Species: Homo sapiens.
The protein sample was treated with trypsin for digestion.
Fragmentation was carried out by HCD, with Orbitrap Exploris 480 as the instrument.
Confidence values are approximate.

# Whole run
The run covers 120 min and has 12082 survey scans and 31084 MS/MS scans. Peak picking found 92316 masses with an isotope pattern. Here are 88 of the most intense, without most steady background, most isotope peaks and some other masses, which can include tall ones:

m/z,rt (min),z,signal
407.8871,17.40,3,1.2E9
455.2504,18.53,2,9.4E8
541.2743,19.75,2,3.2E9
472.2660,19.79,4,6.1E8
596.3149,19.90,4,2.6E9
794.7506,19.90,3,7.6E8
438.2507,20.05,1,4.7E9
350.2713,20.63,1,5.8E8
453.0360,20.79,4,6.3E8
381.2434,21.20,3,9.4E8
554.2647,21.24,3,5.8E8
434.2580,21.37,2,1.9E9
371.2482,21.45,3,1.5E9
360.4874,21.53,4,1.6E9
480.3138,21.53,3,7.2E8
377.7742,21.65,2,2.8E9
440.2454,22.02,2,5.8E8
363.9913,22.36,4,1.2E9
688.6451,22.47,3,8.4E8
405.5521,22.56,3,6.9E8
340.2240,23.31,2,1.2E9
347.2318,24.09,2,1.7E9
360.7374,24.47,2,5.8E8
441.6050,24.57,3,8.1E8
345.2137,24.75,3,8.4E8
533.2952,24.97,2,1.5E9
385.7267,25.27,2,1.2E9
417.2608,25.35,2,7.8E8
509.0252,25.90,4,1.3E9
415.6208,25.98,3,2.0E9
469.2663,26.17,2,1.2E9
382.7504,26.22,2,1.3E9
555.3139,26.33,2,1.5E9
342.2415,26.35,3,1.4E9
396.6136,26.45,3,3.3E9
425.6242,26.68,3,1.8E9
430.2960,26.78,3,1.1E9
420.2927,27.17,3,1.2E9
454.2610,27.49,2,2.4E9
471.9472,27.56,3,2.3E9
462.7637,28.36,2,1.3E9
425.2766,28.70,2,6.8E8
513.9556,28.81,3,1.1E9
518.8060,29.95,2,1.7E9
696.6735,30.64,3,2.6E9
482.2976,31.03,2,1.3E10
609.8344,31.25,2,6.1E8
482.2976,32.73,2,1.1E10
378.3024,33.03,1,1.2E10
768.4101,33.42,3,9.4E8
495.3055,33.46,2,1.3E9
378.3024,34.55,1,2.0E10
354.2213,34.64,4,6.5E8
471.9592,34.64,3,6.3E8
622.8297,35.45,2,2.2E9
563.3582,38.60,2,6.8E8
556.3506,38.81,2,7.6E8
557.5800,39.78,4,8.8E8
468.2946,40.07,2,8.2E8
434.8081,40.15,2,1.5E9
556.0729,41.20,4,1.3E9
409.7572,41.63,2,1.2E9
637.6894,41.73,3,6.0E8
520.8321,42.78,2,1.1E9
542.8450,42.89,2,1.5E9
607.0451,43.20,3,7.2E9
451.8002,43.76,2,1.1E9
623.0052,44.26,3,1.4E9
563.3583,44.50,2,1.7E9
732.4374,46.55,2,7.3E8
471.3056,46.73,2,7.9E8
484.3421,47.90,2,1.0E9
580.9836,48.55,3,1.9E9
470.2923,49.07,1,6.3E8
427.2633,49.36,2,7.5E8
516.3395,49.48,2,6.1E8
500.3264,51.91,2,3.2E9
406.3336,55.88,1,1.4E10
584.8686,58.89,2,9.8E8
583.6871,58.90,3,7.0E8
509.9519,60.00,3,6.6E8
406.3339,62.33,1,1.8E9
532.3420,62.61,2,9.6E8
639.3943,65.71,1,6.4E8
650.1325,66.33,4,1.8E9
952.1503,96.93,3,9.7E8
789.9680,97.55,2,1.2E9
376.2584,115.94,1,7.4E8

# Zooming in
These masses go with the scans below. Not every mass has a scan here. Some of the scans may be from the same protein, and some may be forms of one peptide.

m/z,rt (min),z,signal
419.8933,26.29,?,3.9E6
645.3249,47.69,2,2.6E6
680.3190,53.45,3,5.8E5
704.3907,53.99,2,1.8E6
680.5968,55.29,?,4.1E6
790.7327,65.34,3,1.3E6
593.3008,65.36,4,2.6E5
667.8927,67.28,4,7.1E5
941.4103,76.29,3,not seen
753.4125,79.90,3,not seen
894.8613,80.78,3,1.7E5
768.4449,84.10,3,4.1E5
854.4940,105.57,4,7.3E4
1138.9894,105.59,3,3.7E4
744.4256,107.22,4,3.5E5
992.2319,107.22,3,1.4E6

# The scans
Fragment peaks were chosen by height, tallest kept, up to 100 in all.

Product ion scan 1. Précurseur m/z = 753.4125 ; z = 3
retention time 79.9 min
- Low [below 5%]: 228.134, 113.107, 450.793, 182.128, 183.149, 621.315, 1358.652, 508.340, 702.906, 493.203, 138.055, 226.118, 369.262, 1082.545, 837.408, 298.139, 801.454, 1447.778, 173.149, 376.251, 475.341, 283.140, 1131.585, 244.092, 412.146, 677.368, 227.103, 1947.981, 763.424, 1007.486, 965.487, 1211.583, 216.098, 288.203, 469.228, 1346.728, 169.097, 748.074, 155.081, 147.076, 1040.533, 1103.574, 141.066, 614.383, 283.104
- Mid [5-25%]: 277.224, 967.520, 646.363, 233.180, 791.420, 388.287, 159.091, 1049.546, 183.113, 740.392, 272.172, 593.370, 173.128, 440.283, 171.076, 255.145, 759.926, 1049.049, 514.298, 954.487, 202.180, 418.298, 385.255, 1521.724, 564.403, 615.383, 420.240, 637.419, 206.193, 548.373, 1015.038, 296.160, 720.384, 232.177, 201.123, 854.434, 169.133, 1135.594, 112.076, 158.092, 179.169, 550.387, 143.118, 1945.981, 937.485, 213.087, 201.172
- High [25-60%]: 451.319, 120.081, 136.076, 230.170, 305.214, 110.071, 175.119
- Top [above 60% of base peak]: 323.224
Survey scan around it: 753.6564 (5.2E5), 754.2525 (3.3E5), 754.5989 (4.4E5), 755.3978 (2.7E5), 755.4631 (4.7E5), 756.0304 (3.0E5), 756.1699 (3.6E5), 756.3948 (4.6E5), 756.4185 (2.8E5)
Ion assignments:
| m/z | ion |
|---|---|
| 175.119 | y(1) |
| 272.172 | y(2) |
| 385.255 | y(3) |
| 514.298 | y(4) |
| 740.392 | y(6) |
| 854.434 | y(7) |
| 967.520 | y(8) |
| 1082.545 | y(9) |
| 1211.583 | y(10) |
| 1358.652 | y(11) |
| 1521.724 | y(12) |
| 369.262 | b(1) 2+ |
| 450.793 | b(2) 2+ |
| 646.363 | b(5) 2+ |
| 702.906 | b(6) 2+ |
| 759.926 | b(7) 2+ |
| 158.092 | y(1)-NH3 |
| 255.145 | y(2)-NH3 |
| 837.408 | y(7)-NH3 |
| 469.228 | int(PEEL) |
| 120.081 | immonium F |
| 136.076 | immonium Y |
| 305.214 | intact tag |
Matches: {"[TMTpro]-K[TMTpro]YFEDINPEELPR": "99%"}
Source protein: Lactosylceramide 4-alpha-galactosyltransferase (A4GALT, Q9NPC4)

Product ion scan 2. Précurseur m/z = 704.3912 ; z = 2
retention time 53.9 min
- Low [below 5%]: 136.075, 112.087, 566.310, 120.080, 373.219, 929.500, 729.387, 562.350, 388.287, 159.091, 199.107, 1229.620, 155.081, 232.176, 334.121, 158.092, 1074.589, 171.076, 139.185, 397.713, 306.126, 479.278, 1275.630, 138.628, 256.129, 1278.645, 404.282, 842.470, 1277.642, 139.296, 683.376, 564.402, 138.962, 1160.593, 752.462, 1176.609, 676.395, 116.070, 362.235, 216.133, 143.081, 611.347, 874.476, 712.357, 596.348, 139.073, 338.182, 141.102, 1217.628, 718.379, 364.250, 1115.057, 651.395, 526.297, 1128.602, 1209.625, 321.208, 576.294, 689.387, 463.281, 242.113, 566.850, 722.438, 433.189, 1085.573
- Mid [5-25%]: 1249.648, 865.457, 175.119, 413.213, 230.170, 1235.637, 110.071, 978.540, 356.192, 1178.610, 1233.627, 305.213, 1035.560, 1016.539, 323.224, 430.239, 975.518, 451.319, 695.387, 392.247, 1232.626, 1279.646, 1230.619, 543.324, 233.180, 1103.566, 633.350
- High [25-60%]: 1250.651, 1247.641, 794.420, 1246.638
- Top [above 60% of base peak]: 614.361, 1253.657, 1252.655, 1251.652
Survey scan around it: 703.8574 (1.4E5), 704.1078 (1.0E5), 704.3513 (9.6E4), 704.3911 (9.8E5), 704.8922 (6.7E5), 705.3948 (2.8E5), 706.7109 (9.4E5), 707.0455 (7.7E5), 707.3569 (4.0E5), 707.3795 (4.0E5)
Ion assignments:
| m/z | ion |
|---|---|
| 175.119 | y(1) |
| 373.219 | y(3) |
| 430.239 | y(4) |
| 543.324 | y(5) |
| 614.361 | y(6) |
| 729.387 | y(7) |
| 842.470 | y(8) |
| 929.500 | y(9) |
| 1016.539 | y(10) |
| 392.247 | b(1) |
| 479.278 | b(2) |
| 566.310 | b(3) |
| 794.420 | b(5) |
| 865.457 | b(6) |
| 978.540 | b(7) |
| 1035.560 | b(8) |
| 158.092 | y(1)-NH3 |
| 356.192 | y(3)-NH3 |
| 413.213 | y(4)-NH3 |
| 526.297 | y(5)-NH3 |
| 596.348 | y(6)-H2O |
| 712.357 | y(7)-NH3 |
| 364.250 | a(1) |
| 695.387 | precursor-H2O 2+ |
| 256.129 | int(GPT) |
| 112.087 | immonium R-NH3 |
| 305.213 | intact tag |
Matches: {"[TMTpro]-SSSLDALGPTR": "99%"}
Source protein: Uncharacterized protein C1orf198 (C1orf198, Q9H425)

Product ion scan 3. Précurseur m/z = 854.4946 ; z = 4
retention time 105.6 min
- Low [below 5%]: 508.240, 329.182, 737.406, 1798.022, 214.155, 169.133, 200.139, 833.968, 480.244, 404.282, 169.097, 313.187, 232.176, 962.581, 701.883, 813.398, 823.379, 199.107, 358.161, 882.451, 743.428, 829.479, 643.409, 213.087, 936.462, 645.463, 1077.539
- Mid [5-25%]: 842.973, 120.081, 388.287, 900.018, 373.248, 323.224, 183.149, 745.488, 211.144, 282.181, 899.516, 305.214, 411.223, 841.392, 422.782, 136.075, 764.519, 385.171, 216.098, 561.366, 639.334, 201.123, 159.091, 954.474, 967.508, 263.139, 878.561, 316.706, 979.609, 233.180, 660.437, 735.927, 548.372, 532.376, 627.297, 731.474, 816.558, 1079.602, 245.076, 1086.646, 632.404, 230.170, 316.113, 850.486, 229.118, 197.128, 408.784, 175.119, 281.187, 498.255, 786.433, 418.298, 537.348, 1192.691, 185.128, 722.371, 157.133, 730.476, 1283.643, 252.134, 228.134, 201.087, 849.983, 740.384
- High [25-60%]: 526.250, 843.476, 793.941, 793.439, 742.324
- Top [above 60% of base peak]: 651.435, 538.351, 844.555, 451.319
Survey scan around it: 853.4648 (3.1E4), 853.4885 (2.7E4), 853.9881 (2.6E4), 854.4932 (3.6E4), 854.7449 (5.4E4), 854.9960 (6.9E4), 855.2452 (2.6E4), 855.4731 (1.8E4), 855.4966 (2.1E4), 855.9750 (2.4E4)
Ion assignments:
| m/z | ion |
|---|---|
| 451.319 | y(1) |
| 538.351 | y(2) |
| 651.435 | y(3) |
| 764.519 | y(4) |
| 878.561 | y(5) |
| 979.609 | y(6) |
| 185.128 | b(2) |
| 313.187 | b(3) |
| 745.488 | b(4) |
| 373.248 | b(4) 2+ |
| 844.555 | b(5) |
| 422.782 | b(5) 2+ |
| 735.927 | b(11) 2+ |
| 793.439 | b(12) 2+ |
| 842.973 | b(13) 2+ |
| 1798.022 | b(14) |
| 899.516 | b(14) 2+ |
| 962.581 | y(6)-NH3 |
| 833.968 | b(13)-H2O 2+ |
| 157.133 | a(2) |
| 816.558 | a(5) |
| 169.133 | int(VP-CO) |
| 183.149 | int(LP-CO) |
| 197.128 | int(VP) |
| 199.107 | int(PT) |
| 200.139 | int(NI-CO) |
| 201.087 | int(AE) |
| 201.123 | int(LS) |
| 211.144 | int(LP) |
| 216.098 | int(TN) |
| 228.134 | int(NI) |
| 229.118 | int(DL) |
| 245.076 | int(ED) |
| 282.181 | int(PLA) |
| 316.113 | int(AED) |
| 329.182 | int(ITN) |
| 358.161 | int(DLE) |
| 385.171 | int(PTAD) |
| 411.223 | int(PLAE) |
| 498.255 | int(PTADL) |
| 526.250 | int(PLAED) |
| 532.376 | int(K[TMTpro]V) |
| 561.366 | int(QK[TMTpro]) |
| 627.297 | int(PTADLE) |
| 632.404 | int(AQK[TMTpro]) |
| 639.334 | int(PLAEDI) |
| 660.437 | int(QK[TMTpro]V) |
| 730.476 | int(K[TMTpro]VPT) |
| 731.474 | int(AQK[TMTpro]V) |
| 305.214 | intact tag |
| 793.941 | b(12) 2+ isotope |
| 843.476 | b(13) 2+ isotope |
| 900.018 | b(14) 2+ isotope |
Matches: {"LAQK[TMTpro]VPTADLEDVLPLAEDITNILSK[TMTpro]": "99%"}
Source protein: Vitamin D-binding protein (GC, P02774)

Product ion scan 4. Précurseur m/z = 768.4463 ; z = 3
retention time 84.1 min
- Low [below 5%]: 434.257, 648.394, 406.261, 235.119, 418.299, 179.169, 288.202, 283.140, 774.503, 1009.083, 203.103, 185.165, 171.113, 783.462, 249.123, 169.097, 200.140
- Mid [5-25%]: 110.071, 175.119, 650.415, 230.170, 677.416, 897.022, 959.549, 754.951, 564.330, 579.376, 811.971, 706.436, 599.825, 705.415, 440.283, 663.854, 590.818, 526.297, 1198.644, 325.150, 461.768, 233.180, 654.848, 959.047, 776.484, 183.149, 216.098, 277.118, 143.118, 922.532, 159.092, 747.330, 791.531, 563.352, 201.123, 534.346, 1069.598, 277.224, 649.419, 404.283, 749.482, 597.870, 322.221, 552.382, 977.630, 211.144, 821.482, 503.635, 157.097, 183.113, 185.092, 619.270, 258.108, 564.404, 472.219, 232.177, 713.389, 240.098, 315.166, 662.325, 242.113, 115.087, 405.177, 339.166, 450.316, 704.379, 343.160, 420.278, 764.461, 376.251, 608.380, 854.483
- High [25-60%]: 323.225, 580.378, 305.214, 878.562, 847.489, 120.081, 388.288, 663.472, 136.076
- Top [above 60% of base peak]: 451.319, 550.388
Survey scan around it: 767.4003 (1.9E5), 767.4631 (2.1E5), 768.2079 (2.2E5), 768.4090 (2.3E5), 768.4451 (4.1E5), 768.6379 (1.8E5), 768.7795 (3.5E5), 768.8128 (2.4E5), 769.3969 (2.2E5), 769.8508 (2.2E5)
Ion assignments:
| m/z | ion |
|---|---|
| 451.319 | y(1) |
| 550.388 | y(2) |
| 663.472 | y(3) |
| 791.531 | y(4) |
| 878.562 | y(5) |
| 977.630 | y(6) |
| 580.378 | b(2) |
| 764.461 | b(4) |
| 821.482 | b(5) |
| 922.532 | b(6) |
| 461.768 | b(6) 2+ |
| 1069.598 | b(7) |
| 1198.644 | b(8) |
| 599.825 | b(8) 2+ |
| 663.854 | b(9) 2+ |
| 713.389 | b(10) 2+ |
| 774.503 | y(4)-NH3 |
| 563.352 | b(2)-NH3 |
| 526.297 | b(7)-H2O 2+ |
| 590.818 | b(8)-H2O 2+ |
| 654.848 | b(9)-H2O 2+ |
| 704.379 | b(10)-H2O 2+ |
| 552.382 | a(2) |
| 242.113 | int(PSG) |
| 315.166 | int(QVS) |
| 343.160 | int(PSGT) |
| 405.177 | int(FEQ) |
| 619.270 | int(PSGTFE) |
| 120.081 | immonium F |
| 305.214 | intact tag |
Matches: {"K[TMTpro]FPSGTFEQVSQLVK[TMTpro]": "90%", "[TMTpro]-KFPSGTFEQVSQLVK[TMTpro]": "5%"}
Positional isomers that this scan does not fully resolve.
Source protein: Vitamin D-binding protein (GC, P02774)

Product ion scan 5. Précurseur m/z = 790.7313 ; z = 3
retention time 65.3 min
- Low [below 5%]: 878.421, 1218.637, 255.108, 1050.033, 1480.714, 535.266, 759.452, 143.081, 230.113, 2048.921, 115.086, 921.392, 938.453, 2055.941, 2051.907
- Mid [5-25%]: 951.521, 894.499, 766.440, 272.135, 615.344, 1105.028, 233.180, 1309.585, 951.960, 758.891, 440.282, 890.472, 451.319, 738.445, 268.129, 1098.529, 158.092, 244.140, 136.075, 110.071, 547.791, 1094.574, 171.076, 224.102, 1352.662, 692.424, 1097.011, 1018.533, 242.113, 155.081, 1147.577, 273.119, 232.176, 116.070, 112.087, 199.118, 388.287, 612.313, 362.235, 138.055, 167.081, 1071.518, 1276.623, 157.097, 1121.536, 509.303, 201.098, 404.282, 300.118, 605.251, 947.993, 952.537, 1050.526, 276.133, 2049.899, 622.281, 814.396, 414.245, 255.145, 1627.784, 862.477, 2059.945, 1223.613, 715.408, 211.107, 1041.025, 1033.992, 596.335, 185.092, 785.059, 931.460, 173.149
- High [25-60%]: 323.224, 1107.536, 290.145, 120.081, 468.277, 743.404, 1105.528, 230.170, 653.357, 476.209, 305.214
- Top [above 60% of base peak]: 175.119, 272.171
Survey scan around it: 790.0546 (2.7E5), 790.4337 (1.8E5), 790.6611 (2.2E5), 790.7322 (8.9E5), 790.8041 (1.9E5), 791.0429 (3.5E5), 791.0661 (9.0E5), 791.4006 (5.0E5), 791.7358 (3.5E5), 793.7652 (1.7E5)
Ion assignments:
| m/z | ion |
|---|---|
| 175.119 | y(1) |
| 290.145 | y(2) |
| 476.209 | y(4) |
| 605.251 | y(5) |
| 1094.574 | y(7) |
| 547.791 | y(7) 2+ |
| 1223.613 | y(8) |
| 612.313 | y(8) 2+ |
| 1352.662 | y(9) |
| 1480.714 | y(10) |
| 1627.784 | y(11) |
| 814.396 | y(11) 2+ |
| 878.421 | y(12) 2+ |
| 951.960 | y(13) 2+ |
| 468.277 | b(1) |
| 615.344 | b(2) |
| 743.404 | b(3) |
| 890.472 | b(4) |
| 1018.533 | b(5) |
| 1147.577 | b(6) |
| 1276.623 | b(7) |
| 947.993 | b(10) 2+ |
| 1041.025 | b(12) 2+ |
| 1098.529 | b(13) 2+ |
| 158.092 | y(1)-NH3 |
| 272.135 | y(2)-H2O |
| 273.119 | y(2)-NH3 |
| 440.282 | a(1) |
| 715.408 | a(3) |
| 862.477 | a(4) |
| 785.059 | precursor-NH3 3+ |
| 112.087 | immonium R-NH3 |
| 120.081 | immonium F |
| 136.075 | immonium Y |
| 305.214 | intact tag |
Matches: {"[TMTpro]-YFQFQEEGK[TMTpro]EGEN[Deamidated]R": "99%"}
Source protein: Actin-related protein 2/3 complex subunit 2 (ARPC2, O15144)

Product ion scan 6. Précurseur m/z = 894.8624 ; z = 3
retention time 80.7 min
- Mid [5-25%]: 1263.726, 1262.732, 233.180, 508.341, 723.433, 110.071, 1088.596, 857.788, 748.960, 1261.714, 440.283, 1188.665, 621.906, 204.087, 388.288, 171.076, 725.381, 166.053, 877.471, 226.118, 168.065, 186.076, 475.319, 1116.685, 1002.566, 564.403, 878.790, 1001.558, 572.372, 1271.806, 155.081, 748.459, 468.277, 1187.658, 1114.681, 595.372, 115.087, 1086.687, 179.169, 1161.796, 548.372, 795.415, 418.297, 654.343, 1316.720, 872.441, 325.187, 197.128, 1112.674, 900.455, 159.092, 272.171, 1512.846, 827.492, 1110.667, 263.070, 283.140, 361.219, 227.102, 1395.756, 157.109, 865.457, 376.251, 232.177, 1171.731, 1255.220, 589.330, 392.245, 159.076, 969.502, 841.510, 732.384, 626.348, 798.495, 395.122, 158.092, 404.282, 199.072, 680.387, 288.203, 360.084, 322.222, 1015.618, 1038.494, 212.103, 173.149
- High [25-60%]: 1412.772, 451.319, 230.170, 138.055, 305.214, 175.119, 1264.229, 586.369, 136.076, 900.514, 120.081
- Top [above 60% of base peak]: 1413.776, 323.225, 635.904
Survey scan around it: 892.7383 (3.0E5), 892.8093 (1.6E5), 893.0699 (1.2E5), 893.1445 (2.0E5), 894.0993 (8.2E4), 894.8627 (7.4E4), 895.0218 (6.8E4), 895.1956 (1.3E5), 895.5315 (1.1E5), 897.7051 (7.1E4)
Ion assignments:
| m/z | ion |
|---|---|
| 175.119 | y(1) |
| 361.219 | y(3) |
| 589.330 | y(5) |
| 900.514 | y(8) |
| 1001.558 | y(9) |
| 1088.596 | y(10) |
| 1187.658 | y(11) |
| 1412.772 | y(13) |
| 468.277 | b(1) |
| 1171.731 | b(4) |
| 586.369 | b(4) 2+ |
| 635.904 | b(5) 2+ |
| 748.459 | b(7) 2+ |
| 841.510 | b(9) 2+ |
| 157.109 | y(1)-H2O |
| 158.092 | y(1)-NH3 |
| 1395.756 | y(13)-NH3 |
| 440.283 | a(1) |
| 325.187 | int(VPQ) |
| 136.076 | immonium Y |
| 305.214 | intact tag |
| 1002.566 | y(9) isotope |
Matches: {"[TMTpro]-YTR[Methyl]K[TMTpro]VPQVSTPTLVEVSR": "85%"}
Source protein: Albumin (ALB, P02769, Bos taurus), a common contaminant

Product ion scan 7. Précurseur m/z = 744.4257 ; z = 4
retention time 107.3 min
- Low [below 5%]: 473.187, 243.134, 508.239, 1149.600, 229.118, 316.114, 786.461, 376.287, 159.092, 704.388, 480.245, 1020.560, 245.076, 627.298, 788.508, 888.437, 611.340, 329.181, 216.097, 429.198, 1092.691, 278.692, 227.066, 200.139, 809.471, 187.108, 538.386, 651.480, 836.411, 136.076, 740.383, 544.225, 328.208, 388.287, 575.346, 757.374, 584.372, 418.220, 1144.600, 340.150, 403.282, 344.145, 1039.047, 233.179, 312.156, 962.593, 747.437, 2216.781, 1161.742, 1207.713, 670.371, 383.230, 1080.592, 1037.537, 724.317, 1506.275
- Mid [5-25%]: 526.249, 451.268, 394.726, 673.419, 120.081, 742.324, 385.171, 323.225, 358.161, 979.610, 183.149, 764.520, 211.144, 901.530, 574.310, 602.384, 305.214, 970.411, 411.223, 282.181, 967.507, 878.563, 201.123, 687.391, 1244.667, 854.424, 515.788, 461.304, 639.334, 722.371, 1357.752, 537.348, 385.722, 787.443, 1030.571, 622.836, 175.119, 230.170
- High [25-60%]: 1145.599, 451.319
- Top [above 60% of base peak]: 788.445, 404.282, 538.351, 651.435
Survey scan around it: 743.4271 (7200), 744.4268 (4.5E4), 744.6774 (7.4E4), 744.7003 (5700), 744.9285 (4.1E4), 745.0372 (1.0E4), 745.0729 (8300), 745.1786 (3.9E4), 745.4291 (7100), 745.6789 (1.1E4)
Against scan 3, this peptide measures about 440.28 Da lighter. Shared peaks include that scan's y(1), y(2), y(3), y(4), y(5) and y(6). Moved by the same mass: that scan's b(5) to 404.282 (b(1) here), b(14) to 1357.752 (b(10) here).
Ion assignments:
| m/z | ion |
|---|---|
| 451.319 | y(1) |
| 538.351 | y(2) |
| 651.435 | y(3) |
| 764.520 | y(4) |
| 878.563 | y(5) |
| 979.610 | y(6) |
| 1092.691 | y(7) |
| 1207.713 | y(8) |
| 809.471 | y(12) 2+ |
| 404.282 | b(1) |
| 602.384 | b(3) |
| 673.419 | b(4) |
| 788.445 | b(5) |
| 901.530 | b(6) |
| 1030.571 | b(7) |
| 1145.599 | b(8) |
| 1244.667 | b(9) |
| 1357.752 | b(10) |
| 584.372 | b(3)-H2O |
| 376.287 | a(1) |
| 183.149 | int(LP-CO) |
| 201.123 | int(LS) |
| 211.144 | int(LP) |
| 216.097 | int(TN) |
| 227.066 | int(ED-H2O) |
| 229.118 | int(DL) |
| 243.134 | int(LE) |
| 245.076 | int(ED) |
| 282.181 | int(PLA) |
| 316.114 | int(AED) |
| 329.181 | int(ITN) |
| 340.150 | int(DLE-H2O) |
| 344.145 | int(EDV) |
| 358.161 | int(DLE) |
| 385.171 | int(PTAD) |
| 411.223 | int(PLAE) |
| 429.198 | int(ADLE) |
| 473.187 | int(DLED) |
| 526.249 | int(PLAED) |
| 627.298 | int(PTADLE) |
| 639.334 | int(PLAEDI) |
| 305.214 | intact tag |
Matches: {"[TMTpro]-VPTADLEDVLPLAEDITNILSK[TMTpro]": "99%"}
Source protein: Vitamin D-binding protein (GC, P02774)

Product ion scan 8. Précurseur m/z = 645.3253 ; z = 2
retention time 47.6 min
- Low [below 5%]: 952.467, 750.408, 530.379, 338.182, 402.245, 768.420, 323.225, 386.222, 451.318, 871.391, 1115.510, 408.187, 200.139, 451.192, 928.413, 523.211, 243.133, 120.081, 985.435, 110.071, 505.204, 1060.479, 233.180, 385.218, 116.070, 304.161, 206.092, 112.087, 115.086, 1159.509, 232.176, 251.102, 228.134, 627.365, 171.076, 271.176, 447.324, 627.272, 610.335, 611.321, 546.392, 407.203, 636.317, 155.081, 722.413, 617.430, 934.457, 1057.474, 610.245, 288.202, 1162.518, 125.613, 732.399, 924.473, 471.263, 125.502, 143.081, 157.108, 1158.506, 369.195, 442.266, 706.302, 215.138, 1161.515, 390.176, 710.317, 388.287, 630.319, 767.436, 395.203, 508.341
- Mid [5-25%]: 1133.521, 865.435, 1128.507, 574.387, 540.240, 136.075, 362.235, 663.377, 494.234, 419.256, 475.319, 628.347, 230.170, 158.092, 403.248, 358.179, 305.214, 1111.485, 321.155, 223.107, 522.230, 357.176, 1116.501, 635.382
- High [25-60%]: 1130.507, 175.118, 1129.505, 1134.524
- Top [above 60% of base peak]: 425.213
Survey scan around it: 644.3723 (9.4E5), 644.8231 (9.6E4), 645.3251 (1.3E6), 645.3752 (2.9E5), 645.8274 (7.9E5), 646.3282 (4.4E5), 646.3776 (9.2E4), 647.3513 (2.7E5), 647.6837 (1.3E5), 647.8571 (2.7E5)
Ion assignments:
| m/z | ion |
|---|---|
| 175.118 | y(1) |
| 338.182 | y(2) |
| 425.213 | y(3) |
| 540.240 | y(4) |
| 627.272 | y(5) |
| 871.391 | y(7) |
| 928.413 | y(8) |
| 362.235 | b(1) |
| 419.256 | b(2) |
| 663.377 | b(4) |
| 750.408 | b(5) |
| 865.435 | b(6) |
| 952.467 | b(7) |
| 157.108 | y(1)-H2O |
| 158.092 | y(1)-NH3 |
| 321.155 | y(2)-NH3 |
| 407.203 | y(3)-H2O |
| 408.187 | y(3)-NH3 |
| 522.230 | y(4)-H2O |
| 523.211 | y(4)-NH3 |
| 610.245 | y(5)-NH3 |
| 732.399 | b(5)-H2O |
| 934.457 | b(7)-H2O |
| 635.382 | a(4) |
| 722.413 | a(5) |
| 924.473 | a(7) |
| 636.317 | precursor-H2O 2+ |
| 155.081 | int(GP) |
| 223.107 | int(SY-CO) |
| 251.102 | int(SY) |
| 112.087 | immonium R-NH3 |
| 120.081 | immonium F |
| 136.075 | immonium Y |
| 305.214 | intact tag |
Matches: {"[TMTpro]-GGPFSDSYR": "99%"}
Source protein: Carbonic anhydrase 1 (CA1, P00915)

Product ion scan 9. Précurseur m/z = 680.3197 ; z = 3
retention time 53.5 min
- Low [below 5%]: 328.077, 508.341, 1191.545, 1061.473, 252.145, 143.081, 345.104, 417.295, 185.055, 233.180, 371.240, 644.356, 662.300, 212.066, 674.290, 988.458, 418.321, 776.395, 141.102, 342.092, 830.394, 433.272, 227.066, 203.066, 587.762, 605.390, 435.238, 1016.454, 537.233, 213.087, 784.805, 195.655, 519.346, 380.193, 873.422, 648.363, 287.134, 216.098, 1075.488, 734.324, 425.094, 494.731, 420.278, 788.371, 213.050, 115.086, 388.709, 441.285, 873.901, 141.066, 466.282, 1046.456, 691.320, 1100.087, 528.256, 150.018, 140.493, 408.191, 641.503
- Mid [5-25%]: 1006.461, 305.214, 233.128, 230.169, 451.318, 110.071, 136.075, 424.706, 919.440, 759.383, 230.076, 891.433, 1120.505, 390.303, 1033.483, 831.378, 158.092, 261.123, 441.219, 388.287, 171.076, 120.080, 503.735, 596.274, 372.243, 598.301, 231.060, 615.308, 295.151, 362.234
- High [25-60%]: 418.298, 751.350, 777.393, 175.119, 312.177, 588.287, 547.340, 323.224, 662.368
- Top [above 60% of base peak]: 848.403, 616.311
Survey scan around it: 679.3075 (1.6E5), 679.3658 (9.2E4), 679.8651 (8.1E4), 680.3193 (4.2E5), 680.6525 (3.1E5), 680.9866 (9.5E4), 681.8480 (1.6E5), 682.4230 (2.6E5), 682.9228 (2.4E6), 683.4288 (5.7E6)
Ion assignments:
| m/z | ion |
|---|---|
| 175.119 | y(1) |
| 312.177 | y(2) |
| 441.219 | y(3) |
| 588.287 | y(4) |
| 751.350 | y(5) |
| 848.403 | y(6) |
| 424.706 | y(6) 2+ |
| 919.440 | y(7) |
| 1033.483 | y(8) |
| 418.298 | b(1) |
| 547.340 | b(2) |
| 662.368 | b(3) |
| 777.393 | b(4) |
| 891.433 | b(5) |
| 1006.461 | b(6) |
| 1120.505 | b(7) |
| 1191.545 | b(8) |
| 158.092 | y(1)-NH3 |
| 295.151 | y(2)-NH3 |
| 734.324 | y(5)-NH3 |
| 830.394 | y(6)-H2O |
| 831.378 | y(6)-NH3 |
| 1016.454 | y(8)-NH3 |
| 644.356 | b(3)-H2O |
| 759.383 | b(4)-H2O |
| 873.422 | b(5)-H2O |
| 988.458 | b(6)-H2O |
| 390.303 | a(1) |
| 519.346 | a(2) |
| 203.066 | int(DD-CO) |
| 230.076 | int(DN) |
| 231.060 | int(DD) |
| 233.128 | int(PY-CO) |
| 261.123 | int(PY) |
| 345.104 | int(DDN) |
| 408.191 | int(PYF) |
| 537.233 | int(PYFE) |
| 674.290 | int(PYFEH) |
| 110.071 | immonium H |
| 120.080 | immonium F |
| 136.075 | immonium Y |
| 305.214 | intact tag |
Matches: {"[TMTpro]-IEDDNDNAPYFEHR": "99%"}
Source protein: Desmocollin-1 (DSC1, Q08554), a common contaminant

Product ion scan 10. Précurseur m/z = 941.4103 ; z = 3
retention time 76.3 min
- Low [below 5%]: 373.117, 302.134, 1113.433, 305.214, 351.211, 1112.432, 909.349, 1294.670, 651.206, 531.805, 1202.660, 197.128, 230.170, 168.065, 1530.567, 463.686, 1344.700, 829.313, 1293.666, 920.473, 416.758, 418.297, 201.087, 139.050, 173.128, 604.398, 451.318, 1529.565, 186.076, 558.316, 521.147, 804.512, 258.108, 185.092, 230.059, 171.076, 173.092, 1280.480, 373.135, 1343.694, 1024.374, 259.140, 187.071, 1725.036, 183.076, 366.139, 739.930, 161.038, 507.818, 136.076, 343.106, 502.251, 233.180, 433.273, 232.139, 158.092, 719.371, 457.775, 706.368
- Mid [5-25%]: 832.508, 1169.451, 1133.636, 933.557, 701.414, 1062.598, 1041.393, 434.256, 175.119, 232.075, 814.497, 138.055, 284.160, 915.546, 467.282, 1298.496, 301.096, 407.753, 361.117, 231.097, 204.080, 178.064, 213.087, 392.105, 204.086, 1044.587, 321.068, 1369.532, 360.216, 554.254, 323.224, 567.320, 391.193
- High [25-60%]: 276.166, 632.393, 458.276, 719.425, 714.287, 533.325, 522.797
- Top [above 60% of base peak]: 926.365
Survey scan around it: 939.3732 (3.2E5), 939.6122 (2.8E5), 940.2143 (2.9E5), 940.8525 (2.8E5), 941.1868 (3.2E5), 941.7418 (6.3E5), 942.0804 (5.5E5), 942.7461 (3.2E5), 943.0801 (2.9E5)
Ion assignments:
| m/z | ion |
|---|---|
| 175.119 | y(1) |
| 276.166 | y(2) |
| 391.193 | y(3) |
| 554.254 | y(4) |
| 714.287 | y(5) |
| 829.313 | y(6) |
| 926.365 | y(7) |
| 463.686 | y(7) 2+ |
| 1041.393 | y(8) |
| 1112.432 | y(9) |
| 1169.451 | y(10) |
| 1298.496 | y(11) |
| 1369.532 | y(12) |
| 1529.565 | y(13) |
| 434.256 | b(1) |
| 533.325 | b(2) |
| 632.393 | b(3) |
| 719.425 | b(4) |
| 832.508 | b(5) |
| 933.557 | b(6) |
| 1062.598 | b(7) |
| 1133.636 | b(8) |
| 1293.666 | b(9) |
| 158.092 | y(1)-NH3 |
| 259.140 | y(2)-NH3 |
| 1024.374 | y(8)-NH3 |
| 1280.480 | y(11)-H2O |
| 701.414 | b(4)-H2O |
| 814.497 | b(5)-H2O |
| 915.546 | b(6)-H2O |
| 1044.587 | b(7)-H2O |
| 604.398 | a(3) |
| 804.512 | a(5) |
| 173.092 | int(EA-CO) |
| 183.076 | int(EA-H2O) |
| 185.092 | int(DP-CO) |
| 187.071 | int(EG) |
| 201.087 | int(EA) |
| 204.080 | int(AC[Carbamidomethyl]-CO) |
| 213.087 | int(DP) |
| 231.097 | int(TE) |
| 232.075 | int(AC[Carbamidomethyl]) |
| 258.108 | int(AEG) |
| 302.134 | int(TEA) |
| 321.068 | int(C[Carbamidomethyl]C[Carbamidomethyl]) |
| 343.106 | int(EAC[Carbamidomethyl]-H2O) |
| 361.117 | int(EAC[Carbamidomethyl]) |
| 373.117 | int(PDC[Carbamidomethyl]) |
| 373.135 | int(EGAD) |
| 392.105 | int(AC[Carbamidomethyl]C[Carbamidomethyl]) |
| 521.147 | int(EAC[Carbamidomethyl]C[Carbamidomethyl]) |
| 651.206 | int(PDC[Carbamidomethyl]YD) |
| 136.076 | immonium Y |
| 305.214 | intact tag |
| 1113.433 | y(9) isotope |
| 1294.670 | b(9) isotope |
| 1530.567 | y(13) isotope |
Matches: {"[TMTpro]-EVVSLTEAC[Carbamidomethyl]C[Carbamidomethyl]AEGADPDC[Carbamidomethyl]YDTR": "99%"}
Source protein: Vitamin D-binding protein (GC, P02774)

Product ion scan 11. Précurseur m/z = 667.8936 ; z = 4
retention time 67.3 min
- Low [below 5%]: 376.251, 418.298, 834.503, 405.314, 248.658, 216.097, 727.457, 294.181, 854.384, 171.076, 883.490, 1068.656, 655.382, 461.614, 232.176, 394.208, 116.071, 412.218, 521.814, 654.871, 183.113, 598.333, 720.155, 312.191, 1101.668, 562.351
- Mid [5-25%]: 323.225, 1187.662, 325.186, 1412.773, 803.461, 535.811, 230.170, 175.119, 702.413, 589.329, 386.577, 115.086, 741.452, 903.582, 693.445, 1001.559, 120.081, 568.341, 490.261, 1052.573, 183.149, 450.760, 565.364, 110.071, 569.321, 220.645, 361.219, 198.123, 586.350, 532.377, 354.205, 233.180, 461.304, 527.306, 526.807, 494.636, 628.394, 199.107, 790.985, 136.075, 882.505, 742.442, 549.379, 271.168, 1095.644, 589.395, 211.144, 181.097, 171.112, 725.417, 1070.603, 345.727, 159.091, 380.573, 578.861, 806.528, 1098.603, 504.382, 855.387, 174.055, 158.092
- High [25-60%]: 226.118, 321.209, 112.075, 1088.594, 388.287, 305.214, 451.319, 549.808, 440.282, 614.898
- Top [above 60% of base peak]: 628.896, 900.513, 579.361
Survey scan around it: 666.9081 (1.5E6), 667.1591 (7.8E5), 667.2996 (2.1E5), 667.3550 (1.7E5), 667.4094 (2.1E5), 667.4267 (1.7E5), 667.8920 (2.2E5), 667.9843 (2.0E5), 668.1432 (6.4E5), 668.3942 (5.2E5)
Against scan 6, the neutral mass is about 14.02 Da lighter. Recurring here: scan 6's y(1), y(3), y(5), y(8), y(9), y(10), y(11) and y(13). Moved by the same mass, divided by the ion's charge: that scan's b(4) 2+ to 579.361, b(5) 2+ to 628.896, b(7) 2+ to 741.452, b(9) 2+ to 834.503.
Ion assignments:
| m/z | ion |
|---|---|
| 175.119 | y(1) |
| 361.219 | y(3) |
| 490.261 | y(4) |
| 589.329 | y(5) |
| 702.413 | y(6) |
| 803.461 | y(7) |
| 900.513 | y(8) |
| 450.760 | y(8) 2+ |
| 1001.559 | y(9) |
| 1088.594 | y(10) |
| 1187.662 | y(11) |
| 1412.773 | y(13) |
| 569.321 | b(2) |
| 725.417 | b(3) |
| 579.361 | b(4) 2+ |
| 386.577 | b(4) 3+ |
| 628.896 | b(5) 2+ |
| 741.452 | b(7) 2+ |
| 494.636 | b(7) 3+ |
| 790.985 | b(8) 2+ |
| 834.503 | b(9) 2+ |
| 158.092 | y(1)-NH3 |
| 882.505 | y(8)-H2O |
| 883.490 | y(8)-NH3 |
| 354.205 | b(3)-H2O 2+ |
| 440.282 | a(1) |
| 171.112 | int(TP-CO) |
| 181.097 | int(TP-H2O) |
| 198.123 | int(PQ-CO) |
| 199.107 | int(TP) |
| 226.118 | int(PQ) |
| 294.181 | int(PTL-H2O) |
| 312.191 | int(PTL) |
| 325.186 | int(VPQ) |
| 412.218 | int(PQVS) |
| 504.382 | int(K[TMTpro]V-CO) |
| 532.377 | int(K[TMTpro]V) |
| 136.075 | immonium Y |
| 305.214 | intact tag |
Matches: {"[TMTpro]-YTRK[TMTpro]VPQVSTPTLVEVSR": "99%"}
Source protein: Albumin (ALB, P02769, Bos taurus), a common contaminant

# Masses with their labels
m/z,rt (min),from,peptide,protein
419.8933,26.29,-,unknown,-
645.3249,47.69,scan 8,[TMTpro]-GGPFSDSYR,CA1
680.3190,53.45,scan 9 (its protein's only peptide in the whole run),[TMTpro]-IEDDNDNAPYFEHR,"DSC1, a contaminant (rests on one peptide)"
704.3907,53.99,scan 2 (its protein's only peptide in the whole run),[TMTpro]-SSSLDALGPTR,C1orf198 (rests on one peptide)
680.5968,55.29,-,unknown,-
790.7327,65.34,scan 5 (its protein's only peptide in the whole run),[TMTpro]-YFQFQEEGK[TMTpro]EGEN[Deamidated]R,ARPC2 (rests on one peptide)
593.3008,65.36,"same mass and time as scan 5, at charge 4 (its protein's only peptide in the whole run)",[TMTpro]-YFQFQEEGK[TMTpro]EGEN[Deamidated]R,ARPC2 (rests on one peptide)
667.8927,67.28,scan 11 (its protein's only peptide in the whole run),[TMTpro]-YTRK[TMTpro]VPQVSTPTLVEVSR,"ALB of Bos taurus, a contaminant (rests on one peptide)"
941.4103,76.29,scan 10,[TMTpro]-EVVSLTEAC[Carbamidomethyl]C[Carbamidomethyl]AEGADPDC[Carbamidomethyl]YDTR,GC
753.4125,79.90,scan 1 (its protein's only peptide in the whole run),[TMTpro]-K[TMTpro]YFEDINPEELPR,A4GALT (rests on one peptide)
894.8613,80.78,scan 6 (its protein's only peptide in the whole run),[TMTpro]-YTR[Methyl]K[TMTpro]VPQVSTPTLVEVSR,"ALB of Bos taurus, a contaminant (rests on one peptide)"
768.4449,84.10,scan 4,K[TMTpro]FPSGTFEQVSQLVK[TMTpro] (site uncertain),GC
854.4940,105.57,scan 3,LAQK[TMTpro]VPTADLEDVLPLAEDITNILSK[TMTpro],GC
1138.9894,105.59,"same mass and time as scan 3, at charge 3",LAQK[TMTpro]VPTADLEDVLPLAEDITNILSK[TMTpro],GC
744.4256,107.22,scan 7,[TMTpro]-VPTADLEDVLPLAEDITNILSK[TMTpro],GC
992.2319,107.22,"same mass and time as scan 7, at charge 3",[TMTpro]-VPTADLEDVLPLAEDITNILSK[TMTpro],GC

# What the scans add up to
- Scans 3, 4, 7 and 10: 4 peptides of Vitamin D-binding protein (GC, P02774). These scans cover residues 51-87 and 239-264 of its 474 residues.